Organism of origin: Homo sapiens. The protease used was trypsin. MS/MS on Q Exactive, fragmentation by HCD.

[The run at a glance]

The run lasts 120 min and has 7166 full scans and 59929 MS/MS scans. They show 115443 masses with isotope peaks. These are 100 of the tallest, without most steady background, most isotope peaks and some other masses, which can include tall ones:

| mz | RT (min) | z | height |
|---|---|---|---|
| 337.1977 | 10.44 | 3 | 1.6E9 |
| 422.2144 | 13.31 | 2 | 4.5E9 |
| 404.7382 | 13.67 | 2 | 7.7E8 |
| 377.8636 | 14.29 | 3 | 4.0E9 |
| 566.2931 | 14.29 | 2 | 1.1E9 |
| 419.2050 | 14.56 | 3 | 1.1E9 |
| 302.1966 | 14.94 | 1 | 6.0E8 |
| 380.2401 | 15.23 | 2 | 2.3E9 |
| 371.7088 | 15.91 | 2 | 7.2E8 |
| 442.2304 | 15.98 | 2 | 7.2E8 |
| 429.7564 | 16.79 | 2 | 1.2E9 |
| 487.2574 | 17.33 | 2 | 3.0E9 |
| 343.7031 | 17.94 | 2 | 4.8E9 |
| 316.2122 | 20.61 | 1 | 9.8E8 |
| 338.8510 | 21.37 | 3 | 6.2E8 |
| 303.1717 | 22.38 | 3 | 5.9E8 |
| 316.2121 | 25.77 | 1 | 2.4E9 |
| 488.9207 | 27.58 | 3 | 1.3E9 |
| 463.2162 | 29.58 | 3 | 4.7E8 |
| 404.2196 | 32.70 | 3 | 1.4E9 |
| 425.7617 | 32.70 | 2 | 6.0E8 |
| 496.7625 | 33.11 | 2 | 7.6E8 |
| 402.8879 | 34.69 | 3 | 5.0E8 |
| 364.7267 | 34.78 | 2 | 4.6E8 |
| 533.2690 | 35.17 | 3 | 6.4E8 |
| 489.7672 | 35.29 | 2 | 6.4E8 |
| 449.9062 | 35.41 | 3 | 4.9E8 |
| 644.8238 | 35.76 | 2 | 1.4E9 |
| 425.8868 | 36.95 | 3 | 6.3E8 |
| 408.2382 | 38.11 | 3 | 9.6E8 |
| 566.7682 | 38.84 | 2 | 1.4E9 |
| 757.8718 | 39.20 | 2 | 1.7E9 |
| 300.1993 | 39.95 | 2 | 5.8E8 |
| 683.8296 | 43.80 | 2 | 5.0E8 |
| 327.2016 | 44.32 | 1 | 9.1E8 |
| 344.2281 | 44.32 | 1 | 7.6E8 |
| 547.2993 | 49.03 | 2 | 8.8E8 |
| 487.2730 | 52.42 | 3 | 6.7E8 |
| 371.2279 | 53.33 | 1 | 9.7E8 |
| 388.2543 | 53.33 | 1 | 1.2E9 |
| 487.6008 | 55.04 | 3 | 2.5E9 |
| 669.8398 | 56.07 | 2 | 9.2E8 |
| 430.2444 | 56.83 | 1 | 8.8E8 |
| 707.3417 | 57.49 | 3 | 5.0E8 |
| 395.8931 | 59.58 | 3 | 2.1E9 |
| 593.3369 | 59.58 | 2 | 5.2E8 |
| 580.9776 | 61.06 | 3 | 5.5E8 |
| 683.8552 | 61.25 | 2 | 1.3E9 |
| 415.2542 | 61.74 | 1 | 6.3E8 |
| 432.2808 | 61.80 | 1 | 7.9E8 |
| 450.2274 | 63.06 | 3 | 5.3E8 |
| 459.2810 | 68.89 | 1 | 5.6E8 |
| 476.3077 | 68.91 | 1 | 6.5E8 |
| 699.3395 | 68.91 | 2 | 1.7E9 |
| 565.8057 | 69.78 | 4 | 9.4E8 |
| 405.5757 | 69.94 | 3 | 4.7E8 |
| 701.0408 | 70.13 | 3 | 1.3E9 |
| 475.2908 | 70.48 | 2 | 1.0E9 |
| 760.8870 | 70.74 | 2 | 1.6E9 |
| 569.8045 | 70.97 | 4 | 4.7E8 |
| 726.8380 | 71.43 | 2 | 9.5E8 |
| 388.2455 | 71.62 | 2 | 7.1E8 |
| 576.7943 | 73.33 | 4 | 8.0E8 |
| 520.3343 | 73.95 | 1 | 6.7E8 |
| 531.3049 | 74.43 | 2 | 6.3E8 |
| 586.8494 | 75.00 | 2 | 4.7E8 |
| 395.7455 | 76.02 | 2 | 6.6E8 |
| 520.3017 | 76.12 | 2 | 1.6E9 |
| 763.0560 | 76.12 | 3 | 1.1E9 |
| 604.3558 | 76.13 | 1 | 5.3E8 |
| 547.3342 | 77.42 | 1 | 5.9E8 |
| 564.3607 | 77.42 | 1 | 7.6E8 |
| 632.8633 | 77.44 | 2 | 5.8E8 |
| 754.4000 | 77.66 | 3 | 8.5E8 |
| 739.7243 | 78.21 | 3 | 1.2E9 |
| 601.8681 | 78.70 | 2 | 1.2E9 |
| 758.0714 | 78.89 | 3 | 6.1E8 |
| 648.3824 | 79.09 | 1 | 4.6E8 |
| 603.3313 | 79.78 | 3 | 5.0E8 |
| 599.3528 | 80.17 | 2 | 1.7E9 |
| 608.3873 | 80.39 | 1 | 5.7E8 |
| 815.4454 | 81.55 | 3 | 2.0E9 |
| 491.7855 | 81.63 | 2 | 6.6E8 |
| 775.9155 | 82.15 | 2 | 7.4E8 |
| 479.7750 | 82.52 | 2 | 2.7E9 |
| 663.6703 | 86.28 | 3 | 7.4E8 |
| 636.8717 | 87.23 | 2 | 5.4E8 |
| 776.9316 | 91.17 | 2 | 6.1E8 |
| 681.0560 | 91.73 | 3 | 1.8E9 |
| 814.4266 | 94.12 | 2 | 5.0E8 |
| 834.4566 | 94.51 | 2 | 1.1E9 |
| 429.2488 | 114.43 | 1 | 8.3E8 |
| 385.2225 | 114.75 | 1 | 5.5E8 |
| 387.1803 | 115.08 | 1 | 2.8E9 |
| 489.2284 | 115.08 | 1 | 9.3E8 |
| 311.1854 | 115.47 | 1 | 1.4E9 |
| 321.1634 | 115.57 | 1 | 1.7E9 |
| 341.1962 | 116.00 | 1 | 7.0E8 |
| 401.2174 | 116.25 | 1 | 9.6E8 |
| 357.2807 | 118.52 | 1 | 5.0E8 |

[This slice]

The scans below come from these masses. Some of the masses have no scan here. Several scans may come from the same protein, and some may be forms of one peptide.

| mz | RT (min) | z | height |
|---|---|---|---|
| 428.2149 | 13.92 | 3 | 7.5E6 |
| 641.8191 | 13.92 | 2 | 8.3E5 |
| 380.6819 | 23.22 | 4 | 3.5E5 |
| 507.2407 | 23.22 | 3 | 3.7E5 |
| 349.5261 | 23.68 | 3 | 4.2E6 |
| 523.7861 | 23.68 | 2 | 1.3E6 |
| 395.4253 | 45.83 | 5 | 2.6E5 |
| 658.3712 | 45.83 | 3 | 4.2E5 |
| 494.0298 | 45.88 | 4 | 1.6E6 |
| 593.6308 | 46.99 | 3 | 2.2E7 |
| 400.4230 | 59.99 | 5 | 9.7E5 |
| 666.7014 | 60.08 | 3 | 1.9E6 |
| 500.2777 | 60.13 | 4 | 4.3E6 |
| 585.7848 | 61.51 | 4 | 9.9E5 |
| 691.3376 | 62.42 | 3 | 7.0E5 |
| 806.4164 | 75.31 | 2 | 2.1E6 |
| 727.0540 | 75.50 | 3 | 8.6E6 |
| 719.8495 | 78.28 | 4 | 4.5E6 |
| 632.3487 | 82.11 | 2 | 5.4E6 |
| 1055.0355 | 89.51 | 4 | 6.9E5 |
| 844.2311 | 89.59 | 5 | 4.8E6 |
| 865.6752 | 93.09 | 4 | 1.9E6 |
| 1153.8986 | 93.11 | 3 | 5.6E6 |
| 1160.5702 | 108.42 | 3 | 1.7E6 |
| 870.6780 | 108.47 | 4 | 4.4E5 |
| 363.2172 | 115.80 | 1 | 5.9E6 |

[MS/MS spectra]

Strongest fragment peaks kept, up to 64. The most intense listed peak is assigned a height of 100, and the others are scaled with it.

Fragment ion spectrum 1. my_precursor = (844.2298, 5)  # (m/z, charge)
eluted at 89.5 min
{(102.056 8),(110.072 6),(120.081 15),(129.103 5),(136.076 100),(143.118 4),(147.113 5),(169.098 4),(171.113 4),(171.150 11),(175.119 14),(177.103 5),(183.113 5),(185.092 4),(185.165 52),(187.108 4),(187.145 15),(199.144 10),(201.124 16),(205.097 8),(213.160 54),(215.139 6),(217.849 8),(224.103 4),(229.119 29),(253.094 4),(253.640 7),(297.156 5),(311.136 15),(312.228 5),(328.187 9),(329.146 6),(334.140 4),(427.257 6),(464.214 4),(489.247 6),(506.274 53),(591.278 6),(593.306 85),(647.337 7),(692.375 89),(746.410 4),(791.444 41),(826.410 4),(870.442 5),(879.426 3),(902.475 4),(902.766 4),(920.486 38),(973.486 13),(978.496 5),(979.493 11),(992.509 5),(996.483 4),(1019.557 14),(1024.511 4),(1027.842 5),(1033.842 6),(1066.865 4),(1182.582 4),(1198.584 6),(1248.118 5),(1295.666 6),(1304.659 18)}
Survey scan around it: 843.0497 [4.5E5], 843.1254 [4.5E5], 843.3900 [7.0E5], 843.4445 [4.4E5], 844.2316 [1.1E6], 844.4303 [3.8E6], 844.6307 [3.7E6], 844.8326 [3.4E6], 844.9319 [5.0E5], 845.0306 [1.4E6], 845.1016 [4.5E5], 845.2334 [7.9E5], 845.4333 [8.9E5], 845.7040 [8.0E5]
Suggested sequence: VLVDGEEHVGFLK[+114.0429]TDGSFVVHDIPSGSYVVEVVSPAYR
Est. probability: 90%
Protein: Endoplasmic reticulum membrane protein complex subunit 7 (EMC7, Q9NPA0)
What each peak is:
136.076 → immonium Y
692.375 → y6
593.306 → y5
213.160 → b2
506.274 → y4
185.165 → a2
791.444 → y7
920.486 → y8
229.119 → DI internal
1304.659 → b23(2+)
201.124 → DI-CO internal
120.081 → immonium F
175.119 → y1
1019.557 → y9
171.150 → VV-CO internal
979.493 → b27(3+)
199.144 → VV internal
328.187 → LVD internal
102.056 → immonium E
205.097 → GF internal
253.640 → y4(2+)
489.247 → y4-NH3
110.072 → immonium H
329.146 → PSGS internal
591.278 → PSGSYV internal
1033.842 → b28(3+)
1295.666 → b12
427.257 → b4
978.496 → b9
177.103 → GF-CO internal
312.228 → b3
297.156 → y5(2+)
1248.118 → b22(2+)
187.108 → VS internal
253.094 → HD internal
185.092 → PS internal
1182.582 → b11
1066.865 → b29(3+)
169.098 → PA internal
902.475 → y8-H2O
879.426 → b8

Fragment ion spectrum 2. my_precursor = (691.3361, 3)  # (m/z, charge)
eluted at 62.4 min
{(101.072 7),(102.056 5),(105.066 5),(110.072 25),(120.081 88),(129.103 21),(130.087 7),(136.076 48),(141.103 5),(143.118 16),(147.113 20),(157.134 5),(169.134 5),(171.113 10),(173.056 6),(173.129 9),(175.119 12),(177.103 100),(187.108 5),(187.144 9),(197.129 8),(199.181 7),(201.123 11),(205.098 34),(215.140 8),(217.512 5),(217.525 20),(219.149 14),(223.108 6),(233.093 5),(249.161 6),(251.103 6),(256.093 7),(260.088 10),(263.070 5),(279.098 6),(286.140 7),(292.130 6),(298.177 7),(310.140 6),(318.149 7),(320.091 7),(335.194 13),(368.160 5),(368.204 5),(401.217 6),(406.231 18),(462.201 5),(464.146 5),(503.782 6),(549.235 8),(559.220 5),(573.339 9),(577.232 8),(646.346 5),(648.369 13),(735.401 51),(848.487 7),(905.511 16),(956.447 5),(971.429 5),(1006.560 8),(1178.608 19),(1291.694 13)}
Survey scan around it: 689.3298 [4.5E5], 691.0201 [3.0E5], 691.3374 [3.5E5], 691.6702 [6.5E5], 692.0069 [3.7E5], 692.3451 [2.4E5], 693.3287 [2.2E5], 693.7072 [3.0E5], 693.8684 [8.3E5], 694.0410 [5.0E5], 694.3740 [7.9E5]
Suggested sequence: GFSGDM[+15.9949]GILGDTGISK[+114.0429]ASTK
Est. probability: 99%
Protein: Phosphatidylinositol-3,5-bisphosphate 3-phosphatase MTMR8 (MTMR8, Q96EF0)
What each peak is:
177.103 → a2
120.081 → immonium F
735.401 → y6
205.098 → b2
129.103 → y1-H2O
147.113 → y1
1178.608 → y11
406.231 → y4
143.118 → GI-CO internal
905.511 → y8
1291.694 → y12
335.194 → y3
648.369 → y5
201.123 → IS internal
171.113 → GI internal
260.088 → SGD internal
173.129 → IS-CO internal
1006.560 → y9
320.091 → GDM[+15.9949] internal
286.140 → LGD internal
848.487 → y7
130.087 → y1-NH3
318.149 → M[+15.9949]GI internal
292.130 → b3
173.056 → GD internal
503.782 → y9(2+)
401.217 → SK[+114.0429]A internal
646.346 → y12(2+)
368.204 → y6(2+)
263.070 → DM[+15.9949] internal

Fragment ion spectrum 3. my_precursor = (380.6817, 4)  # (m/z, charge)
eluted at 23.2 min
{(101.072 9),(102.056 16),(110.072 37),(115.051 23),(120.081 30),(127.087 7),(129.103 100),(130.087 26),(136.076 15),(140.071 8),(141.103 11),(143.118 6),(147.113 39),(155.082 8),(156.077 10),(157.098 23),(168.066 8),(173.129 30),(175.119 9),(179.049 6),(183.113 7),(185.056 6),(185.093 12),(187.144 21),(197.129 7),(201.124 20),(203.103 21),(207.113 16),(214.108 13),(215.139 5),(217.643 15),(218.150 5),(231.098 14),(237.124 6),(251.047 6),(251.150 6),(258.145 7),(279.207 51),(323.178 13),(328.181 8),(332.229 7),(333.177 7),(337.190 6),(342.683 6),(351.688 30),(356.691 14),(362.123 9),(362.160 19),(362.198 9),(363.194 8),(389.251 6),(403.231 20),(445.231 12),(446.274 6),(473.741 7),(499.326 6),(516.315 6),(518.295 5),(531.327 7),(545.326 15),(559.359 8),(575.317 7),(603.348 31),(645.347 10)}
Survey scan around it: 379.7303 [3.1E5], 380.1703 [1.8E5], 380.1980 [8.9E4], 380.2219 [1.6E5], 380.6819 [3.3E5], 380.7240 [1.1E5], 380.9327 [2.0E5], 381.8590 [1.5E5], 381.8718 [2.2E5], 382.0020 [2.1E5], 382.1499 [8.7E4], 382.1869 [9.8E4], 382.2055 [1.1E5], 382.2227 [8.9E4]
Suggested sequence: TEDDLSFHK[+114.0429]GEK
Est. probability: 99%
Protein: Tyrosine-protein kinase Fyn (FYN, P06241)
What each peak is:
129.103 → y1-H2O
147.113 → y1
110.072 → immonium H
120.081 → immonium F
130.087 → y1-NH3
203.103 → a2
102.056 → immonium E
356.691 → y5(2+)
231.098 → b2
575.317 → y4
333.177 → y3
258.145 → y2-H2O
473.741 → y7(2+)

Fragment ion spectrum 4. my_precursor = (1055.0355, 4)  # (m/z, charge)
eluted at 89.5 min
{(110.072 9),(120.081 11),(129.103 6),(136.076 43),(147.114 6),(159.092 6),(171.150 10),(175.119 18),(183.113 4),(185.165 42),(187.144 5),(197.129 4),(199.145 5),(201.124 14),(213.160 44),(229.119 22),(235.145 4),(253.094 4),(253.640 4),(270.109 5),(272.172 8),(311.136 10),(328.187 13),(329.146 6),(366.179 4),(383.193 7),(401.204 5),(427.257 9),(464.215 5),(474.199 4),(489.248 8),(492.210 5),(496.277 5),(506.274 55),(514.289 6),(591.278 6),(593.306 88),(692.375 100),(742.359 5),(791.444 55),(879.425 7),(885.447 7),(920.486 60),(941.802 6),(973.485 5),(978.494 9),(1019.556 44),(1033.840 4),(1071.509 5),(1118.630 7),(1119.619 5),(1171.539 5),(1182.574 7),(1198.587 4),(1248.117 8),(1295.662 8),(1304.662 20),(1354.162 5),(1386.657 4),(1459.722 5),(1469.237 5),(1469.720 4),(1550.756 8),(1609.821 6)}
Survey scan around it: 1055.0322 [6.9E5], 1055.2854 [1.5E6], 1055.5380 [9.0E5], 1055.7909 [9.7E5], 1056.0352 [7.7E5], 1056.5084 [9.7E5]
The same neutral mass as scan 1, at another charge and at about the same time. Recurring here: that scan's y1, y4, y4(2+), y5, y6, y7, y8 and y9.
Suggested sequence: VLVDGEEHVGFLK[+114.0429]TDGSFVVHDIPSGSYVVEVVSPAYR
Est. probability: 90%
Protein: Endoplasmic reticulum membrane protein complex subunit 7 (EMC7, Q9NPA0)
What each peak is:
692.375 → y6
593.306 → y5
920.486 → y8
506.274 → y4
791.444 → y7
1019.556 → y9
213.160 → b2
136.076 → immonium Y
185.165 → a2
229.119 → DI internal
1304.662 → b23(2+)
175.119 → y1
201.124 → DI-CO internal
328.187 → LVD internal
120.081 → immonium F
171.150 → VV-CO internal
110.072 → immonium H
978.494 → b9
427.257 → b4
1295.662 → b12
1248.117 → b22(2+)
489.248 → y4-NH3
1182.574 → b11
1118.630 → y10
879.425 → b8
329.146 → PSGS internal
591.278 → PSGSYV internal
1609.821 → y15
199.145 → VV internal
742.359 → b7
492.210 → PSGSY internal
1459.722 → b27-H2O(2+)
1033.840 → b28(3+)
366.179 → EHV internal
253.640 → y4(2+)
253.094 → HD internal

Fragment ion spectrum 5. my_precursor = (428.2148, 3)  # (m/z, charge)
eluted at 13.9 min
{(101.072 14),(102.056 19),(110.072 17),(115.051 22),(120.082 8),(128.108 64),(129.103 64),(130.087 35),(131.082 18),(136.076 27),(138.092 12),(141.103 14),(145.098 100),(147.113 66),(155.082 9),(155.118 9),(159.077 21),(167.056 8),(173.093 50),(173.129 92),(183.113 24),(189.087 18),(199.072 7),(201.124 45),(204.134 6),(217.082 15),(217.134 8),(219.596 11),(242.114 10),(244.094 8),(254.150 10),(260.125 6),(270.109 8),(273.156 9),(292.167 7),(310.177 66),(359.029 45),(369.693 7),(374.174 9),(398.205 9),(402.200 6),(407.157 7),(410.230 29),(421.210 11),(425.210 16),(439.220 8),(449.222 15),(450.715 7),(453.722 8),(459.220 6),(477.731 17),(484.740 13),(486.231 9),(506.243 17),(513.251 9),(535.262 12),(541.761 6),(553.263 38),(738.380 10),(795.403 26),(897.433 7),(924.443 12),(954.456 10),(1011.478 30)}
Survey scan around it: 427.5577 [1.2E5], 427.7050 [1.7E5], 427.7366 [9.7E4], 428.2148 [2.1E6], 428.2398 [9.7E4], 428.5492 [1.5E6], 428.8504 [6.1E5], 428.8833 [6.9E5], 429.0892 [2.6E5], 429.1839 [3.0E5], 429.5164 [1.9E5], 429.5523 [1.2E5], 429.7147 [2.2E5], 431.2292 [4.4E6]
Suggested sequence: VTASEK[+114.0429]NEYK
Est. probability: 99%
Protein: Gem-associated protein 6 (GEMIN6, Q8WXD5)
What each peak is:
145.098 → TA-CO internal
173.129 → a2
310.177 → y2
147.113 → y1
129.103 → y1-H2O
173.093 → TA internal
201.124 → b2
553.263 → y4
130.087 → y1-NH3
1011.478 → y7
136.076 → immonium Y
795.403 → y5
183.113 → b2-H2O
159.077 → AS internal
102.056 → immonium E
131.082 → AS-CO internal
189.087 → SE-CO internal
506.243 → y7(2+)
217.082 → SE internal
924.443 → y6
421.210 → y3-H2O
242.114 → TAS-H2O internal
254.150 → b3-H2O
155.082 → TA-H2O internal
398.205 → y5(2+)
486.231 → EK[+114.0429]N internal
244.094 → NE internal
453.722 → y6-H2O(2+)
439.220 → y3
199.072 → SE-H2O internal
292.167 → y2-H2O
407.157 → NEY internal
541.761 → y8(2+)
459.220 → SEK[+114.0429] internal
260.125 → TAS internal

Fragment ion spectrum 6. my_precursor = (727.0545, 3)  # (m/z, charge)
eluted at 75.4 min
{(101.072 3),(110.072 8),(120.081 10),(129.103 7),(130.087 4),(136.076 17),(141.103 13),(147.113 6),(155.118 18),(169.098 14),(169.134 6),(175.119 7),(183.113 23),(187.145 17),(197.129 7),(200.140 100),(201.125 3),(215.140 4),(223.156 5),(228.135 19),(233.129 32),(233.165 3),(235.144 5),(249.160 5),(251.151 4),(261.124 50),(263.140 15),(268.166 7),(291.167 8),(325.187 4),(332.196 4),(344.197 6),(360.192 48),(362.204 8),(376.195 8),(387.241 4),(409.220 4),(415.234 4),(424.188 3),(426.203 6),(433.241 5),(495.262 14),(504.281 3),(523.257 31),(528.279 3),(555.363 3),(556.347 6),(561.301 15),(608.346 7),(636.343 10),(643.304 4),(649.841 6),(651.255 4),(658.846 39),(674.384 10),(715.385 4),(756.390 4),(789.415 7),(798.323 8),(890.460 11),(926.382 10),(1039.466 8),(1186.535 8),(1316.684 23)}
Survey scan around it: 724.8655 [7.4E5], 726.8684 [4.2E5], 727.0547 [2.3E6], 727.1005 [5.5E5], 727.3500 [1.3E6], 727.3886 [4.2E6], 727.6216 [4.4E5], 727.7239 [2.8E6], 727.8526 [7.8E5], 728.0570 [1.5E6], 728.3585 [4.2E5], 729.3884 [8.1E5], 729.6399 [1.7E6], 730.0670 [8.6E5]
Suggested sequence: NLPYVYIPSK[+114.0429]TDLGAAAGSK
Est. probability: 99%
Protein: H/ACA ribonucleoprotein complex subunit 2 (NHP2, Q9NX24)
What each peak is:
200.140 → a2
261.124 → PY internal
360.192 → PYV internal
658.846 → y13(2+)
233.129 → PY-CO internal
523.257 → PYVY internal
1316.684 → y13
228.135 → b2
136.076 → immonium Y
263.140 → YV internal
561.301 → y7
890.460 → y10
674.384 → y8
636.343 → b10-H2O(2+)
291.167 → y3
362.204 → y4
129.103 → y1-H2O
789.415 → y9
344.197 → y4-H2O
426.203 → YVY internal
649.841 → y13-H2O(2+)
147.113 → y1
433.241 → y5
235.144 → YV-CO internal
715.385 → y14(2+)
415.234 → y5-H2O
756.390 → PSK[+114.0429]TDL internal
325.187 → b3
130.087 → y1-NH3
643.304 → PSK[+114.0429]TD internal
504.281 → y6
528.279 → PSK[+114.0429]T internal

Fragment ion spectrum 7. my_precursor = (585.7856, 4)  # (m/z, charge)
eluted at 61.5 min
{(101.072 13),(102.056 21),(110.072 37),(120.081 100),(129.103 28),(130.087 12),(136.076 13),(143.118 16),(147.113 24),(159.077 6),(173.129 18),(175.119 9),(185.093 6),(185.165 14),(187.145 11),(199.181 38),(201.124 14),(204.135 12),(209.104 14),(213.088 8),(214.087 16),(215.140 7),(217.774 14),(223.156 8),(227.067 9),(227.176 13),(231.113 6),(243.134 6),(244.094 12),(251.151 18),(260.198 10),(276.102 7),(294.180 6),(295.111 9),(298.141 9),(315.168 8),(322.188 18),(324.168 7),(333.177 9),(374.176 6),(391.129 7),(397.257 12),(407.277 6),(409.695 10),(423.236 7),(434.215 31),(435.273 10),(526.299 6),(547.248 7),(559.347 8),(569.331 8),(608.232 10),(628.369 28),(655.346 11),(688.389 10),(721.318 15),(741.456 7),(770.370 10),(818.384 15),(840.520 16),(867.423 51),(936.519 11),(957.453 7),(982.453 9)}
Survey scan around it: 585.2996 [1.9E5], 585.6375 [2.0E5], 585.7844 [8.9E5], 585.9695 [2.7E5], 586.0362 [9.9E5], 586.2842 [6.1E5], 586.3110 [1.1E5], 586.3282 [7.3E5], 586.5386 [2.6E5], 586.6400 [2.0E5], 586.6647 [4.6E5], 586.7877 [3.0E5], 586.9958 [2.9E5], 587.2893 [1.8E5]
Suggested sequence: ILAHLTGTEFM[+15.9949]QDPDEEHLK
Est. probability: 99%
Protein: PDZ and LIM domain protein 7 (PDLIM7, Q9NR12)
What each peak is:
120.081 → immonium F
867.423 → y7
199.181 → a2
110.072 → immonium H
434.215 → y7(2+)
129.103 → y1-H2O
147.113 → y1
102.056 → immonium E
322.188 → LAH internal
251.151 → HL internal
721.318 → PDEEHL internal
209.104 → AH internal
227.176 → b2
101.072 → immonium Q
244.094 → QD internal
130.087 → y1-NH3
397.257 → y3
187.145 → LT-CO internal
936.519 → b9
655.346 → y5
260.198 → y2
435.273 → b4
770.370 → y6
608.232 → PDEEH internal
982.453 → y8
295.111 → FM[+15.9949] internal
223.156 → HL-CO internal
213.088 → DP internal
215.140 → LT internal
423.236 → AHLT internal
547.248 → y9-NH3(2+)
391.129 → M[+15.9949]QD internal
276.102 → M[+15.9949]Q internal
526.299 → y4
159.077 → TG internal
185.093 → DP-CO internal
407.277 → a4

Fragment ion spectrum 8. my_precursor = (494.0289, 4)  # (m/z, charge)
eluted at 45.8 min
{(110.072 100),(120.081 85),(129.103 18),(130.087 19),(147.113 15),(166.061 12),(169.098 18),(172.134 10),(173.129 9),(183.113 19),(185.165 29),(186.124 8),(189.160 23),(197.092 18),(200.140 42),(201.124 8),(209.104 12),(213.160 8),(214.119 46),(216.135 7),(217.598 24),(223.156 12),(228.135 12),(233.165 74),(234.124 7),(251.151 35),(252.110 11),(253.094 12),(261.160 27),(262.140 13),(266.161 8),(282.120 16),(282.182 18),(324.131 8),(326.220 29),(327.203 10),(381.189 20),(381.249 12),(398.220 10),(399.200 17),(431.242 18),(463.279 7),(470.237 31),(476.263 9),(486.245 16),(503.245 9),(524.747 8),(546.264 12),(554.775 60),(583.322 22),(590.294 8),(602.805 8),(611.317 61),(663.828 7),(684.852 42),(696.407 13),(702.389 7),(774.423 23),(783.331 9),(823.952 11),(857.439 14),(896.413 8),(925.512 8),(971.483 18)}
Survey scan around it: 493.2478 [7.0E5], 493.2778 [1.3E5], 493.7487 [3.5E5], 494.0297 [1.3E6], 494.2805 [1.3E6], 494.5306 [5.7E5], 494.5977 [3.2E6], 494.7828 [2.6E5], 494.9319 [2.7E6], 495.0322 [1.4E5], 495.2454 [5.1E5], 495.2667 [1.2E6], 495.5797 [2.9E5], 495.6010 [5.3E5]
Suggested sequence: VNLVSGHVK[+114.0429]TQLIAHDK
Est. probability: 99%
Protein: DDB1- and CUL4-associated factor 7 (DCAF7, P61962)
What each peak is:
110.072 → immonium H
214.119 → b2
470.237 → y4
774.423 → y13(2+)
583.322 → y5
381.189 → y3-H2O
130.087 → y1-NH3
129.103 → y1-H2O
197.092 → b2-NH3
399.200 → y3
282.120 → SGH internal
147.113 → y1
696.407 → y6
262.140 → y2
823.952 → y14(2+)
327.203 → b3
186.124 → a2
925.512 → y8
324.131 → AHD internal
702.389 → y11(2+)

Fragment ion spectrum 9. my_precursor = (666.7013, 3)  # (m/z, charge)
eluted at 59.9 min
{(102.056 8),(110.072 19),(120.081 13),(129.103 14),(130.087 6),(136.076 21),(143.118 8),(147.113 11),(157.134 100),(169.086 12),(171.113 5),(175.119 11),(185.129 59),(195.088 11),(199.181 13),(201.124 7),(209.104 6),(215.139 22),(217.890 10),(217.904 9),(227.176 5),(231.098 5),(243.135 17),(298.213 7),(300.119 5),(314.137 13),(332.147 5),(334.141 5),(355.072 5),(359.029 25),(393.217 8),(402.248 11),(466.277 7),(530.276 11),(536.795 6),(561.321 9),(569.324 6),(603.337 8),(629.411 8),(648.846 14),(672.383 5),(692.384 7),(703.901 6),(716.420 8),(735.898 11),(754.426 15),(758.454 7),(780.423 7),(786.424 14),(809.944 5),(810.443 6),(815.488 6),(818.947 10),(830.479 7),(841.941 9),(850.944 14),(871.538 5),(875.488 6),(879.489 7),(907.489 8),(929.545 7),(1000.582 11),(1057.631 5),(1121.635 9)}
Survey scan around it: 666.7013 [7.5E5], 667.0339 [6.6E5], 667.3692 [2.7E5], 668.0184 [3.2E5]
Suggested sequence: ALIETSYVK[+114.0429]VLHHM[+15.9949]VK
Est. probability: 99%
Protein: Melanoma-associated antigen 6 (MAGEA6, P43360)
What each peak is:
157.134 → a2
185.129 → b2
215.139 → IE-CO internal
136.076 → immonium Y
110.072 → immonium H
243.135 → IE internal
754.426 → y12-CH4SO(2+)
786.424 → y12(2+)
129.103 → y1-H2O
850.944 → y13(2+)
199.181 → LI-CO internal
530.276 → y4
735.898 → y11(2+)
147.113 → y1
818.947 → y13-CH4SO(2+)
561.321 → y8(2+)
1121.635 → y8
841.941 → y13-H2O(2+)
603.337 → y5-CH4SO
907.489 → y14(2+)
102.056 → immonium E
716.420 → y6-CH4SO
393.217 → y3
692.384 → y10(2+)
298.213 → b3
780.423 → y6
466.277 → y4-CH4SO
879.489 → y7
875.488 → y14-CH4SO(2+)
130.087 → y1-NH3
815.488 → y7-CH4SO
703.901 → y11-CH4SO(2+)
1057.631 → y8-CH4SO
231.098 → ET internal
227.176 → LI internal

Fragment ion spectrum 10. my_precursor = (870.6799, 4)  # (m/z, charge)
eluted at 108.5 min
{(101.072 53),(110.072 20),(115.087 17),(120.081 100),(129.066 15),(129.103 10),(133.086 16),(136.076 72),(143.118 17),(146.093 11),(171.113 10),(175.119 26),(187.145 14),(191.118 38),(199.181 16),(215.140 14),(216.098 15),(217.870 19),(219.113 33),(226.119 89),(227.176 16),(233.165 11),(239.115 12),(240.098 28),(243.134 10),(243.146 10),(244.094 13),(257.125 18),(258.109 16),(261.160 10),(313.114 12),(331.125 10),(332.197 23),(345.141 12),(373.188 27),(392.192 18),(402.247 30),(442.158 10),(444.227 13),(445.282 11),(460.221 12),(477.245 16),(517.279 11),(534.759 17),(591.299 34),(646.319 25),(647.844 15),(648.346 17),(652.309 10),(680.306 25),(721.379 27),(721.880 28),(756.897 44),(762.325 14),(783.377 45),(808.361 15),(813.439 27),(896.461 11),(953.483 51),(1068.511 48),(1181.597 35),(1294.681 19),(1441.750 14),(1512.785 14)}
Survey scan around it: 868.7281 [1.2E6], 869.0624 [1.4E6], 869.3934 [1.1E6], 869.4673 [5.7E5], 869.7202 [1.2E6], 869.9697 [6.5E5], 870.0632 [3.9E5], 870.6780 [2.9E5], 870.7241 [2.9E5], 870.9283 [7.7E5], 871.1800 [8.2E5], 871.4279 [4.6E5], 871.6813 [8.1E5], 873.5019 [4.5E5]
Suggested sequence: FAPQFSGYQQQDSQELLAFLLDGLHEDLNR
Est. probability: 99%
Protein: Ubiquitin carboxyl-terminal hydrolase 4 (USP4, Q13107)
What each peak is:
120.081 → immonium F
226.119 → PQ internal
136.076 → immonium Y
101.072 → immonium Q
953.483 → y8
1068.511 → y9
783.377 → y6
756.897 → y13(2+)
191.118 → a2
1181.597 → y10
591.299 → b5
219.113 → b2
402.247 → y3
240.098 → QE-H2O internal
721.880 → y12(2+) iso1
721.379 → y12(2+)
373.188 → PQF internal
813.439 → y14(2+)
175.119 → y1
646.319 → y5
680.306 → PQFSGY internal
332.197 → LAF internal
110.072 → immonium H
1294.681 → y11
257.125 → QQ internal
392.192 → y6(2+)
534.759 → y9(2+)
143.118 → GL-CO internal
648.346 → y11(2+) iso1
477.245 → y8(2+)
199.181 → LL-CO internal
258.109 → QE internal
227.176 → LL internal
647.844 → y11(2+)
216.098 → SQ internal
1441.750 → y12
215.140 → EL-CO internal
1512.785 → y13
444.227 → b4
244.094 → QD internal
313.114 → QDS-H2O internal
345.141 → SQE internal
460.221 → PQFS internal
517.279 → y4
445.282 → LLAF internal
896.461 → y7
233.165 → FL-CO internal
261.160 → FL internal
171.113 → GL internal
331.125 → QDS internal
243.134 → EL internal

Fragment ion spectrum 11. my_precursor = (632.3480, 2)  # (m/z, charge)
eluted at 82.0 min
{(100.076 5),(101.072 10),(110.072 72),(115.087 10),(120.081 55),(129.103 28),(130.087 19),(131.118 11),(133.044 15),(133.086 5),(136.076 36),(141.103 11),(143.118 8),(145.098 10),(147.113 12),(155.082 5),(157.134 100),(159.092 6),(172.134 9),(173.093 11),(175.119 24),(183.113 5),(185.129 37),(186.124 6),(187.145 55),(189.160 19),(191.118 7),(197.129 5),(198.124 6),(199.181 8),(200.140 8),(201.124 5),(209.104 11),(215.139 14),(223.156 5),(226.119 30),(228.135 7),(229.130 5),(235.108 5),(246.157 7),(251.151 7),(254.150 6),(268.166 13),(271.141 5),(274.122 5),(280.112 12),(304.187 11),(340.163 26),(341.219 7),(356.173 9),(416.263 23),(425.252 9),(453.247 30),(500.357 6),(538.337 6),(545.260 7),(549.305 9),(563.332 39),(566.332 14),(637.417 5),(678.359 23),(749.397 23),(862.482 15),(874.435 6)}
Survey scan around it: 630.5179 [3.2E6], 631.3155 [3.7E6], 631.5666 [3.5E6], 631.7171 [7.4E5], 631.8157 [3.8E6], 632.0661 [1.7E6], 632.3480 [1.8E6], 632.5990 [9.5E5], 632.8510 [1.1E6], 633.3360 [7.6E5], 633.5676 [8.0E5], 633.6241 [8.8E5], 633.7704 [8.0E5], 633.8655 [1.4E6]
Suggested sequence: IC[+57.0215]KIADFGLAR
Est. probability: 99%
Protein: Tyrosine-protein kinase Fyn (FYN, P06241)
What each peak is:
120.081 → immonium F
563.332 → y5
175.119 → y1
416.263 → y4
749.397 → y7
678.359 → y6
133.044 → immonium C(cam)
862.482 → y8
246.157 → y2
274.122 → b2
229.130 → y2-NH3

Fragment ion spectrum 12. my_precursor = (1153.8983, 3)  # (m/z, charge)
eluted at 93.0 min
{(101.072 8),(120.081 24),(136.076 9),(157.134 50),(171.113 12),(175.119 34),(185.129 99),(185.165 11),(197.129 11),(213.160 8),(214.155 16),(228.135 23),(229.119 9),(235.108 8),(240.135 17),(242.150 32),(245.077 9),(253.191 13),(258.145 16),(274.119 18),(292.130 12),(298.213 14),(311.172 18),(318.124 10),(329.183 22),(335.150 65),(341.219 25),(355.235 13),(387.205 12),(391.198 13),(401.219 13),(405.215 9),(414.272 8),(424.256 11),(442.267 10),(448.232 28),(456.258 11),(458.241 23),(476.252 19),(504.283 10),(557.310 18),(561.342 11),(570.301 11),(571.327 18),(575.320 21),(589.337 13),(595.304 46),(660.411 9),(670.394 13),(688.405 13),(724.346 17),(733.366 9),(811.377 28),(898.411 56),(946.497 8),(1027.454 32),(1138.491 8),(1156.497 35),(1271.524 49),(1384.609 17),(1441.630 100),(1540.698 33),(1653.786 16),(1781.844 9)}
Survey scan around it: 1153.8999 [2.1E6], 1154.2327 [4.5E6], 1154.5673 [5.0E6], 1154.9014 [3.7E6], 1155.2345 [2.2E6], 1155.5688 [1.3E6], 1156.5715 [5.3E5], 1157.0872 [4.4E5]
Suggested sequence: LALGSFVEEYNNK[+114.0429]VQLVGLDEESSEFIC[+57.0215]R
Est. probability: 99%
Protein: DDB1- and CUL4-associated factor 7 (DCAF7, P61962)
What each peak is:
1441.630 → y12
185.129 → b2
335.150 → y2
898.411 → y7
157.134 → a2
1271.524 → y10
595.304 → y4
1156.497 → y9
175.119 → y1
1540.698 → y13
242.150 → QL internal
1027.454 → y8
811.377 → y6
448.232 → y3
341.219 → VQL internal
120.081 → immonium F
228.135 → VQ internal
329.183 → ALGS internal
274.119 → GSF-H2O internal
571.327 → b6-H2O
240.135 → LGS-H2O internal
1384.609 → y11
724.346 → y5
214.155 → QL-CO internal
258.145 → LGS internal
1653.786 → y14
298.213 → b3
589.337 → b6
355.235 → b4
670.394 → b7-H2O
688.405 → b7
391.198 → GSFV internal
171.113 → LG internal
292.130 → GSF internal
570.301 → NNK[+114.0429]V internal
424.256 → b5-H2O
185.165 → LV-CO internal
456.258 → NK[+114.0429]V internal
561.342 → a6
318.124 → y2-NH3
442.267 → b5
245.077 → DE internal
1781.844 → y15
405.215 → LGSF internal
660.411 → a7
136.076 → immonium Y
229.119 → VE internal
213.160 → LV internal
1138.491 → y9-H2O
946.497 → b9
235.108 → SF internal
101.072 → immonium Q
414.272 → a5

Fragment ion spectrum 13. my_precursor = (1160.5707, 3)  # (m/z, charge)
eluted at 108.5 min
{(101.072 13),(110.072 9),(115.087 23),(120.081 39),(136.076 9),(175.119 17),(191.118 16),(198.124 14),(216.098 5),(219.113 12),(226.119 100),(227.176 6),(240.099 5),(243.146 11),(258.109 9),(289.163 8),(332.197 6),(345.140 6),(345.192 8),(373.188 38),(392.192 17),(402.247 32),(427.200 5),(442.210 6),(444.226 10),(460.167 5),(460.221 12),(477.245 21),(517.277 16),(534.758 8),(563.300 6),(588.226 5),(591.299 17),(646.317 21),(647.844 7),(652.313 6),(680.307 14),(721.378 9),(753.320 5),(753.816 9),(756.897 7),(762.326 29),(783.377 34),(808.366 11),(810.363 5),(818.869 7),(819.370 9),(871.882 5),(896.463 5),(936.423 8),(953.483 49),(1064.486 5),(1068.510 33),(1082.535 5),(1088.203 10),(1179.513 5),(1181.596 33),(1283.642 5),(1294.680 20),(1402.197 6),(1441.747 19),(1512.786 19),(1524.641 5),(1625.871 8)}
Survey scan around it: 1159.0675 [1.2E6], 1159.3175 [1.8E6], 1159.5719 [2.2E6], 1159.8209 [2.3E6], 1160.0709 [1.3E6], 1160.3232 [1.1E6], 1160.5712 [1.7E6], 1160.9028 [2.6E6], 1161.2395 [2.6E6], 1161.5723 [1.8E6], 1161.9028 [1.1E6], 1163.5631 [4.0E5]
Same neutral mass as scan 10, at another charge and at about the same time. Shared peaks include scan 10's y9(2+), y10, y11, y11(2+), y12, y12(2+), y13 and y13(2+).
Suggested sequence: FAPQFSGYQQQDSQELLAFLLDGLHEDLNR
Est. probability: 99%
Protein: Ubiquitin carboxyl-terminal hydrolase 4 (USP4, Q13107)
What each peak is:
226.119 → PQ internal
953.483 → y8
120.081 → immonium F
373.188 → PQF internal
783.377 → y6
1181.596 → y10
1068.510 → y9
402.247 → y3
646.317 → y5
477.245 → y8(2+)
1294.680 → y11
1441.747 → y12
1512.786 → y13
392.192 → y6(2+)
591.299 → b5
175.119 → y1
517.277 → y4
191.118 → a2
680.307 → PQFSGY internal
198.124 → PQ-CO internal
101.072 → immonium Q
460.221 → PQFS internal
219.113 → b2
444.226 → b4
721.378 → y12(2+)
258.109 → QE internal
110.072 → immonium H
136.076 → immonium Y
1625.871 → y14
289.163 → y2
534.758 → y9(2+)
647.844 → y11(2+)
756.897 → y13(2+)
345.140 → SQE internal
332.197 → LAF internal
563.300 → a5
227.176 → LL internal
240.099 → QE-H2O internal
427.200 → b4-NH3
896.463 → y7
460.167 → DSQE internal
216.098 → SQ internal

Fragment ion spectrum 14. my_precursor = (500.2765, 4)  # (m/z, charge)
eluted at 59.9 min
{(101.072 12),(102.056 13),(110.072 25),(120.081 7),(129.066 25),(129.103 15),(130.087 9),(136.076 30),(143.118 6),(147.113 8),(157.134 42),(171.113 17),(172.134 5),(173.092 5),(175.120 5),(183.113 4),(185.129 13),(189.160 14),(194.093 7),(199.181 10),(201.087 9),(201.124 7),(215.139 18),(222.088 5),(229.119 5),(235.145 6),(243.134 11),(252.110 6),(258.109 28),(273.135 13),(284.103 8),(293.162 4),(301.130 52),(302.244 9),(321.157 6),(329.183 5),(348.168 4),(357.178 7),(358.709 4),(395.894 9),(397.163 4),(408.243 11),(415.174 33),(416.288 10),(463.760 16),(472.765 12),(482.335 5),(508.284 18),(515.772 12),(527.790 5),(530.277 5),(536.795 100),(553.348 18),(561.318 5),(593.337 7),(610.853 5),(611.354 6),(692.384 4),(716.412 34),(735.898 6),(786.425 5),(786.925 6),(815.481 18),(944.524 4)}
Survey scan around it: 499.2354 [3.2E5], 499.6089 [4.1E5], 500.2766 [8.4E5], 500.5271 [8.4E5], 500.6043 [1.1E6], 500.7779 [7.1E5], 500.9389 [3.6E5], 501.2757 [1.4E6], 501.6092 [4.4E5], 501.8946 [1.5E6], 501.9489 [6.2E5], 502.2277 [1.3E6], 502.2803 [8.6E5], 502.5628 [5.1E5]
Same neutral mass as scan 9, at another charge and at about the same time. The peaks in common include scan 9's b2, y1, y4, y8(2+), y10(2+), y11(2+) and y12(2+).
Suggested sequence: ALIETSYVK[+114.0429]VLHHM[+15.9949]VK
Est. probability: 99%
Protein: Melanoma-associated antigen 6 (MAGEA6, P43360)
What each peak is:
157.134 → a2
136.076 → immonium Y
110.072 → immonium H
129.103 → y1-H2O
102.056 → immonium E
185.129 → b2
130.087 → y1-NH3
147.113 → y1
735.898 → y11(2+)
786.925 → y12(2+) iso1
611.354 → y9(2+) iso1
610.853 → y9(2+)
530.277 → y4
786.425 → y12(2+)
561.318 → y8(2+)
692.384 → y10(2+)

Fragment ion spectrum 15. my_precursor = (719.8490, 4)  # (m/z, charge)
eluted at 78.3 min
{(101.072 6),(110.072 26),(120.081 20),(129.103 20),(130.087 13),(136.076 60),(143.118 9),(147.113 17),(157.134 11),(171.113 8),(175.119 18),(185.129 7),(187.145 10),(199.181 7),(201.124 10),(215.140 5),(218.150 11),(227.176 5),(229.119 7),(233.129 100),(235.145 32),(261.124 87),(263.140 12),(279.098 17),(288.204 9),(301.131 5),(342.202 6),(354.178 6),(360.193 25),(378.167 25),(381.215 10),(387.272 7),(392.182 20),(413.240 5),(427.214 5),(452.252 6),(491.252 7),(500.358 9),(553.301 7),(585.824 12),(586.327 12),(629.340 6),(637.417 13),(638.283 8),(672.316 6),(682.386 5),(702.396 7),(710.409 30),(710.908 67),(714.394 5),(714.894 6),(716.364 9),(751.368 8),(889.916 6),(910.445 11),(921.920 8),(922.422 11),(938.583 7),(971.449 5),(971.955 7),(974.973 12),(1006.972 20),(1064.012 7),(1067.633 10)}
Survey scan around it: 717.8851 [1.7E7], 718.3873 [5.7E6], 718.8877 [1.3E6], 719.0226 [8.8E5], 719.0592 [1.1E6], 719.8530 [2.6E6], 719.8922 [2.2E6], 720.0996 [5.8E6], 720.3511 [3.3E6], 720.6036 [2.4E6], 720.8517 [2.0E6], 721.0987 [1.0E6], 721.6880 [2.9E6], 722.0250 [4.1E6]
Suggested sequence: PYVYDLIAVSNHYGAM[+15.9949]GVGHYTAYAK
Est. probability: 98%
Protein: Ubiquitin carboxyl-terminal hydrolase 4 (USP4, Q13107)
What each peak is:
233.129 → a2
261.124 → b2
136.076 → immonium Y
235.145 → YV-CO internal
110.072 → immonium H
360.193 → b3
378.167 → VYD internal
1006.972 → y19(2+)
129.103 → y1-H2O
392.182 → YDL internal
147.113 → y1
279.098 → YD internal
130.087 → y1-NH3
974.973 → b18-H2O(2+)
263.140 → YV internal
922.422 → y17(2+) iso1
218.150 → y2
910.445 → y8
157.134 → IA-CO internal
381.215 → y3
201.124 → y2-NH3
143.118 → AV-CO internal
716.364 → y6
638.283 → b5
751.368 → b6
171.113 → AV internal
921.920 → y17(2+)
229.119 → DL internal
199.181 → LI-CO internal
553.301 → y5
491.252 → VYDL internal
185.129 → IA internal
971.955 → y18(2+) iso1
889.916 → y17-CH4SO(2+)
342.202 → DLI internal
452.252 → y4
427.214 → y7(2+)
413.240 → DLIA internal
971.449 → y18(2+)
301.131 → HY internal
227.176 → LI internal

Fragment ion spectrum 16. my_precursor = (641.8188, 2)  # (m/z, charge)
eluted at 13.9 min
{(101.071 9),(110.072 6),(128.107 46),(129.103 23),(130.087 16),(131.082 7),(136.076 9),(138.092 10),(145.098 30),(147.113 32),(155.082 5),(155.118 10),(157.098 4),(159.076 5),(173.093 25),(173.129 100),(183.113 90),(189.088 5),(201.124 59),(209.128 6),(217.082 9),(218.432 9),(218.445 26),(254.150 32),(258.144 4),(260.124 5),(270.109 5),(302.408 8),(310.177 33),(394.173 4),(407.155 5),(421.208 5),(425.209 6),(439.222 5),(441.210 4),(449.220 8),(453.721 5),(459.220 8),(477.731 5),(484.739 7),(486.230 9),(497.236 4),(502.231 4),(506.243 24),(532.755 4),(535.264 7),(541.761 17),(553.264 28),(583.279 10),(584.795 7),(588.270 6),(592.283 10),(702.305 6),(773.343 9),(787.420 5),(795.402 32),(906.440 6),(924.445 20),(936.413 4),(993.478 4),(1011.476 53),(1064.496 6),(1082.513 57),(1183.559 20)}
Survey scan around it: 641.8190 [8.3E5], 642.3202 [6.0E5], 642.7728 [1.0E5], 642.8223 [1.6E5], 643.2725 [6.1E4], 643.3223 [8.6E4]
Same neutral mass as scan 5, in a different charge state and at about the same time. Recurring here: scan 5's y2, y3, y4, y5, y6, y7, y7(2+) and y8(2+).
Suggested sequence: VTASEK[+114.0429]NEYK
Est. probability: 99%
Protein: Gem-associated protein 6 (GEMIN6, Q8WXD5)
What each peak is:
173.129 → a2
183.113 → b2-H2O
201.124 → b2
1082.513 → y8
1011.476 → y7
310.177 → y2
254.150 → b3-H2O
795.402 → y5
147.113 → y1
145.098 → TA-CO internal
553.264 → y4
173.093 → TA internal
506.243 → y7(2+)
129.103 → y1-H2O
1183.559 → y9
924.445 → y6
541.761 → y8(2+)
130.087 → y1-NH3
583.279 → y9-H2O(2+)
592.283 → y9(2+)
486.230 → EK[+114.0429]N internal
217.082 → SE internal
136.076 → immonium Y
459.220 → SEK[+114.0429] internal
131.082 → AS-CO internal
1064.496 → y8-H2O
906.440 → y6-H2O
407.155 → NEY internal
260.124 → TAS internal
189.088 → SE-CO internal
159.076 → AS internal
421.208 → y3-H2O
155.082 → TA-H2O internal
439.222 → y3
453.721 → y6-H2O(2+)
497.236 → y7-H2O(2+)
441.210 → SEK[+114.0429]-H2O internal
532.755 → y8-H2O(2+)

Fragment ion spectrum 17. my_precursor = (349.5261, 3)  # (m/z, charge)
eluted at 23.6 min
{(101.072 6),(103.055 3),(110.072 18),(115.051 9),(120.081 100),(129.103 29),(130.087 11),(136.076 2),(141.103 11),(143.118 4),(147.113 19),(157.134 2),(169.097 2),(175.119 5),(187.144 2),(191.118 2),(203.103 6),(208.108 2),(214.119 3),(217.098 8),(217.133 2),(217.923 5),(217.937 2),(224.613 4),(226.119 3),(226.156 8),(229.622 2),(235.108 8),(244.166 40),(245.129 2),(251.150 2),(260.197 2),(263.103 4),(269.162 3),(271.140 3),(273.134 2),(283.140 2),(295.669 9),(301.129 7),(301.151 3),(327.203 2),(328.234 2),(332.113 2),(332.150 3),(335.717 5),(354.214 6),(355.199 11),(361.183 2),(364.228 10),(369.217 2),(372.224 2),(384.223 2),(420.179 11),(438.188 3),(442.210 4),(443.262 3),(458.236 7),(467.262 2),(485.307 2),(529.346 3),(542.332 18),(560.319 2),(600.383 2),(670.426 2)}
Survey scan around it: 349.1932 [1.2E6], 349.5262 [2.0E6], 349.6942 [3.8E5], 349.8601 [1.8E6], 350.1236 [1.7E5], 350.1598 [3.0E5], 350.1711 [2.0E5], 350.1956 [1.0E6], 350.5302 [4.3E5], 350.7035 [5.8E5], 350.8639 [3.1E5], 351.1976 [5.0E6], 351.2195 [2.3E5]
Suggested sequence: FDK[+114.0429]GLQPK
Est. probability: 99%
Protein: Phosphatidylinositol-3,5-bisphosphate 3-phosphatase MTMR8 (MTMR8, Q96EF0)
What each peak is:
120.081 → immonium F
244.166 → y2
129.103 → y1-H2O
147.113 → y1
542.332 → y5
355.199 → y3-NH3
130.087 → y1-NH3
235.108 → a2
226.156 → y2-H2O
101.072 → immonium Q
354.214 → y3-H2O
263.103 → b2
226.119 → QP internal
372.224 → y3
485.307 → y4
384.223 → y6-NH3(2+)

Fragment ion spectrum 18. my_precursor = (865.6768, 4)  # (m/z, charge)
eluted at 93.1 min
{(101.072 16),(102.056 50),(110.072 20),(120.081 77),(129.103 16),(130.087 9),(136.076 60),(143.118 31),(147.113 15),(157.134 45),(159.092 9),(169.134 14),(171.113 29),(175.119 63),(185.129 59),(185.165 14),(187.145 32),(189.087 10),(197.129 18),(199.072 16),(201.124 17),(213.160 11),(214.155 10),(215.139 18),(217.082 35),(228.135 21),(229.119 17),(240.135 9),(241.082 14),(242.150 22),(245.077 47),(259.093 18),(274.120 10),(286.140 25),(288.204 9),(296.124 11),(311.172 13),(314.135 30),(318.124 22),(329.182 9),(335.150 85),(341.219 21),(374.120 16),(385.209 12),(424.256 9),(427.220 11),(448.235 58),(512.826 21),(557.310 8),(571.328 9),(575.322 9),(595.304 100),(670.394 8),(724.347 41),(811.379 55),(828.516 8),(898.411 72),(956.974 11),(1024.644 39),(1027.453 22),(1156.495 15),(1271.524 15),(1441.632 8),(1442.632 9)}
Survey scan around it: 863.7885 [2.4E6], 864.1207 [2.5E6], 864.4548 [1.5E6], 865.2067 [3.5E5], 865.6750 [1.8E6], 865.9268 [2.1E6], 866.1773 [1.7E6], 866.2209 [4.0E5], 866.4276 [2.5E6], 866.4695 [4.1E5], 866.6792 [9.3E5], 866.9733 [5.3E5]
The same neutral mass as scan 12, at another charge and at about the same time. The peaks in common include scan 12's y4, y5, y6, y7, y8, y9, y10 and y12.
Suggested sequence: LALGSFVEEYNNK[+114.0429]VQLVGLDEESSEFIC[+57.0215]R
Est. probability: 90%
Protein: DDB1- and CUL4-associated factor 7 (DCAF7, P61962)
What each peak is:
595.304 → y4
335.150 → y2
120.081 → immonium F
898.411 → y7
175.119 → y1
136.076 → immonium Y
185.129 → b2
448.235 → y3
811.379 → y6
102.056 → immonium E
245.077 → DE internal
157.134 → a2
724.347 → y5
217.082 → ES internal
143.118 → LG-CO internal
171.113 → LG internal
286.140 → GLD internal
1027.453 → y8
242.150 → QL internal
318.124 → y2-NH3
228.135 → VQ internal
341.219 → VQL internal
259.093 → EE internal
201.124 → VE-CO internal
229.119 → VE internal
374.120 → DEE internal
101.072 → immonium Q
199.072 → ES-H2O internal
1271.524 → y10
1156.495 → y9
241.082 → EE-H2O internal
185.165 → LV-CO internal
385.209 → VGLD internal
213.160 → LV internal
189.087 → ES-CO internal
214.155 → QL-CO internal
424.256 → b5-H2O
329.182 → ALGS internal
1442.632 → y12 iso1
571.328 → b6-H2O
1441.632 → y12
670.394 → b7-H2O

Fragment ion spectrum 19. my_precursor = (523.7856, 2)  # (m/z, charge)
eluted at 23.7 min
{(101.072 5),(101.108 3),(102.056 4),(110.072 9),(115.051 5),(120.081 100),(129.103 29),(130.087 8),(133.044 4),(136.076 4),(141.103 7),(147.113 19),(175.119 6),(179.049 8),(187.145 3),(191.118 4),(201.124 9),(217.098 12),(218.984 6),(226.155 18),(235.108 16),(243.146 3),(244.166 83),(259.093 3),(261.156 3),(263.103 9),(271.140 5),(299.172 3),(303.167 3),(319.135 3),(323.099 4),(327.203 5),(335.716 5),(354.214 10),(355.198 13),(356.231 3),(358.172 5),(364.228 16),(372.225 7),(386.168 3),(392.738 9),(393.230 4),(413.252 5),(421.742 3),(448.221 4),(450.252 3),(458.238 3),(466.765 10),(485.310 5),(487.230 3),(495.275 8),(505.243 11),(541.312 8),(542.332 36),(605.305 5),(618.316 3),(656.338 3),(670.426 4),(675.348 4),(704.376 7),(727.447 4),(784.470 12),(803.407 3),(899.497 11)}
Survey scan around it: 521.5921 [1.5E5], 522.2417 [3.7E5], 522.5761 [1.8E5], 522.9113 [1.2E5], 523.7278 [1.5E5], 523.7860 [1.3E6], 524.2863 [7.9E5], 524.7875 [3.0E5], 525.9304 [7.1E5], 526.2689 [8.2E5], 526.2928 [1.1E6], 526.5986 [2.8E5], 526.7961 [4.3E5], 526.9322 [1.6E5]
The same neutral mass as scan 17, at another charge and at about the same time. Recurring here: scan 17's b2, y1, y2, y3, y4 and y5.
Suggested sequence: FDK[+114.0429]GLQPK
Est. probability: 99%
Protein: Phosphatidylinositol-3,5-bisphosphate 3-phosphatase MTMR8 (MTMR8, Q96EF0)
What each peak is:
120.081 → immonium F
244.166 → y2
542.332 → y5
129.103 → y1-H2O
147.113 → y1
226.155 → y2-H2O
235.108 → a2
355.198 → y3-NH3
784.470 → y6
505.243 → b3
899.497 → y7
354.214 → y3-H2O
392.738 → y6(2+)
263.103 → b2
541.312 → K[+114.0429]GLQ internal
130.087 → y1-NH3
372.225 → y3
101.072 → immonium Q
485.310 → y4
358.172 → DK[+114.0429] internal
413.252 → K[+114.0429]GL internal
675.348 → b5
299.172 → GLQ internal
101.108 → immonium K
803.407 → b6
450.252 → y7(2+)
487.230 → b3-H2O

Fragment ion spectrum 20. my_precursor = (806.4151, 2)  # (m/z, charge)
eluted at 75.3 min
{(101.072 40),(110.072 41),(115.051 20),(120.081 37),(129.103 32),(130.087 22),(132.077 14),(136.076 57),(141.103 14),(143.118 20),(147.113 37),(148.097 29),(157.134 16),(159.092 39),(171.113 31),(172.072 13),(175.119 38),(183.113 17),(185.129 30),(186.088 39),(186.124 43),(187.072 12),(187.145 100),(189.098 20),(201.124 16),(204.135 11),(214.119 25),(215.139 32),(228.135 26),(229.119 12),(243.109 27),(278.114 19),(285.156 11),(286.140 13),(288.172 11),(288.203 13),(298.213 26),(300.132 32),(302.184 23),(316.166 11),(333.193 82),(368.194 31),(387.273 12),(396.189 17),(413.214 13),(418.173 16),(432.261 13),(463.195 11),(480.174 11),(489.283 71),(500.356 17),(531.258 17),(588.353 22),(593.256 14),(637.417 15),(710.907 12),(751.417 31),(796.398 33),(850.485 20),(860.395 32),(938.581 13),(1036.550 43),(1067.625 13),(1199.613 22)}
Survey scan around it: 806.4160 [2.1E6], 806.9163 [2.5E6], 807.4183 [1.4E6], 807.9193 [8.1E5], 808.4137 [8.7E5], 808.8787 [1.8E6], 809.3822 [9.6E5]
Suggested sequence: LGGGQYGEVYVGVWK
Est. probability: 99%
Protein: Tyrosine-protein kinase ABL2 (ABL2, P42684)
What each peak is:
333.193 → y2
489.283 → y4
136.076 → immonium Y
1036.550 → y9
101.072 → immonium Q
159.092 → immonium W
147.113 → y1
129.103 → y1-H2O
300.132 → GGGQ internal
751.417 → y6
171.113 → b2
243.109 → GGQ internal
228.135 → b3
1199.613 → y10
130.087 → y1-NH3
588.353 → y5
850.485 → y7
143.118 → a2
396.189 → b5-NH3
413.214 → b5
286.140 → GEV internal
172.072 → GGG internal
432.261 → y3
316.166 → y2-NH3
285.156 → b4

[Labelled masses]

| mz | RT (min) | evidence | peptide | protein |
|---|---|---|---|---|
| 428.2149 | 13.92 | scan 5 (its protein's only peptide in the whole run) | VTASEK[+114.0429]NEYK | GEMIN6 (rests on one peptide) |
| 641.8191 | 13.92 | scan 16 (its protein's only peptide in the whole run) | VTASEK[+114.0429]NEYK | GEMIN6 (rests on one peptide) |
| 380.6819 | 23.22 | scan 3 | TEDDLSFHK[+114.0429]GEK | FYN |
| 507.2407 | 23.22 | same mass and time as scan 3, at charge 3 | TEDDLSFHK[+114.0429]GEK | FYN |
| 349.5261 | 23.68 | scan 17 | FDK[+114.0429]GLQPK | MTMR8 |
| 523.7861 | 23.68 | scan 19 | FDK[+114.0429]GLQPK | MTMR8 |
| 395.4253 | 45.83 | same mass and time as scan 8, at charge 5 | VNLVSGHVK[+114.0429]TQLIAHDK | DCAF7 |
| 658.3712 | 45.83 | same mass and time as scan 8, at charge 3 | VNLVSGHVK[+114.0429]TQLIAHDK | DCAF7 |
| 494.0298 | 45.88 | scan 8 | VNLVSGHVK[+114.0429]TQLIAHDK | DCAF7 |
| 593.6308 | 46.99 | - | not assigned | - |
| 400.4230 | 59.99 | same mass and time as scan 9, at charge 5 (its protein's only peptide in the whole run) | ALIETSYVK[+114.0429]VLHHM[+15.9949]VK | MAGEA6 (rests on one peptide) |
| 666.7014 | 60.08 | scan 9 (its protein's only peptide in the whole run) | ALIETSYVK[+114.0429]VLHHM[+15.9949]VK | MAGEA6 (rests on one peptide) |
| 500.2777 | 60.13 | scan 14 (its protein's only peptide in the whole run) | ALIETSYVK[+114.0429]VLHHM[+15.9949]VK | MAGEA6 (rests on one peptide) |
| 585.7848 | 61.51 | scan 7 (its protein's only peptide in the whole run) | ILAHLTGTEFM[+15.9949]QDPDEEHLK | PDLIM7 (rests on one peptide) |
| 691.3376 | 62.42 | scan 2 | GFSGDM[+15.9949]GILGDTGISK[+114.0429]ASTK | MTMR8 |
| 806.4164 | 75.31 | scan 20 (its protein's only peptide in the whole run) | LGGGQYGEVYVGVWK | ABL2 (rests on one peptide) |
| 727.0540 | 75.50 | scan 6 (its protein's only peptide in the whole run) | NLPYVYIPSK[+114.0429]TDLGAAAGSK | NHP2 (rests on one peptide) |
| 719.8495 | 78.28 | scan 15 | PYVYDLIAVSNHYGAM[+15.9949]GVGHYTAYAK | USP4 |
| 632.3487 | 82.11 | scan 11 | IC[+57.0215]KIADFGLAR | FYN |
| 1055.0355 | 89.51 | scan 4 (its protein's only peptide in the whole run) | VLVDGEEHVGFLK[+114.0429]TDGSFVVHDIPSGSYVVEVVSPAYR | EMC7 (rests on one peptide) |
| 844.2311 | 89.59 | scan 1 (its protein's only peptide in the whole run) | VLVDGEEHVGFLK[+114.0429]TDGSFVVHDIPSGSYVVEVVSPAYR | EMC7 (rests on one peptide) |
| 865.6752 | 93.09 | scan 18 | LALGSFVEEYNNK[+114.0429]VQLVGLDEESSEFIC[+57.0215]R | DCAF7 |
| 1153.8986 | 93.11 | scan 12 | LALGSFVEEYNNK[+114.0429]VQLVGLDEESSEFIC[+57.0215]R | DCAF7 |
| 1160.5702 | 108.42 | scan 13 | FAPQFSGYQQQDSQELLAFLLDGLHEDLNR | USP4 |
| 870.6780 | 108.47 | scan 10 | FAPQFSGYQQQDSQELLAFLLDGLHEDLNR | USP4 |
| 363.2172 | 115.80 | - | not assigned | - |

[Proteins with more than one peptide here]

- Scans 2, 17 and 19: 2 peptides of Phosphatidylinositol-3,5-bisphosphate 3-phosphatase MTMR8 (MTMR8, Q96EF0). These scans cover residues 503-510 and 677-696 of its 704 residues.
- Scans 3 and 11: 2 peptides of Tyrosine-protein kinase Fyn (FYN, P06241). These scans cover residues 97-108 and 403-413 of its 537 residues.
- Scans 8, 12 and 18: 2 peptides of DDB1- and CUL4-associated factor 7 (DCAF7, P61962). These scans cover residues 34-62 and 159-175 of its 342 residues.
- Scans 10, 13 and 15: 2 peptides of Ubiquitin carboxyl-terminal hydrolase 4 (USP4, Q13107). These scans cover residues 382-411 and 862-887 of its 963 residues.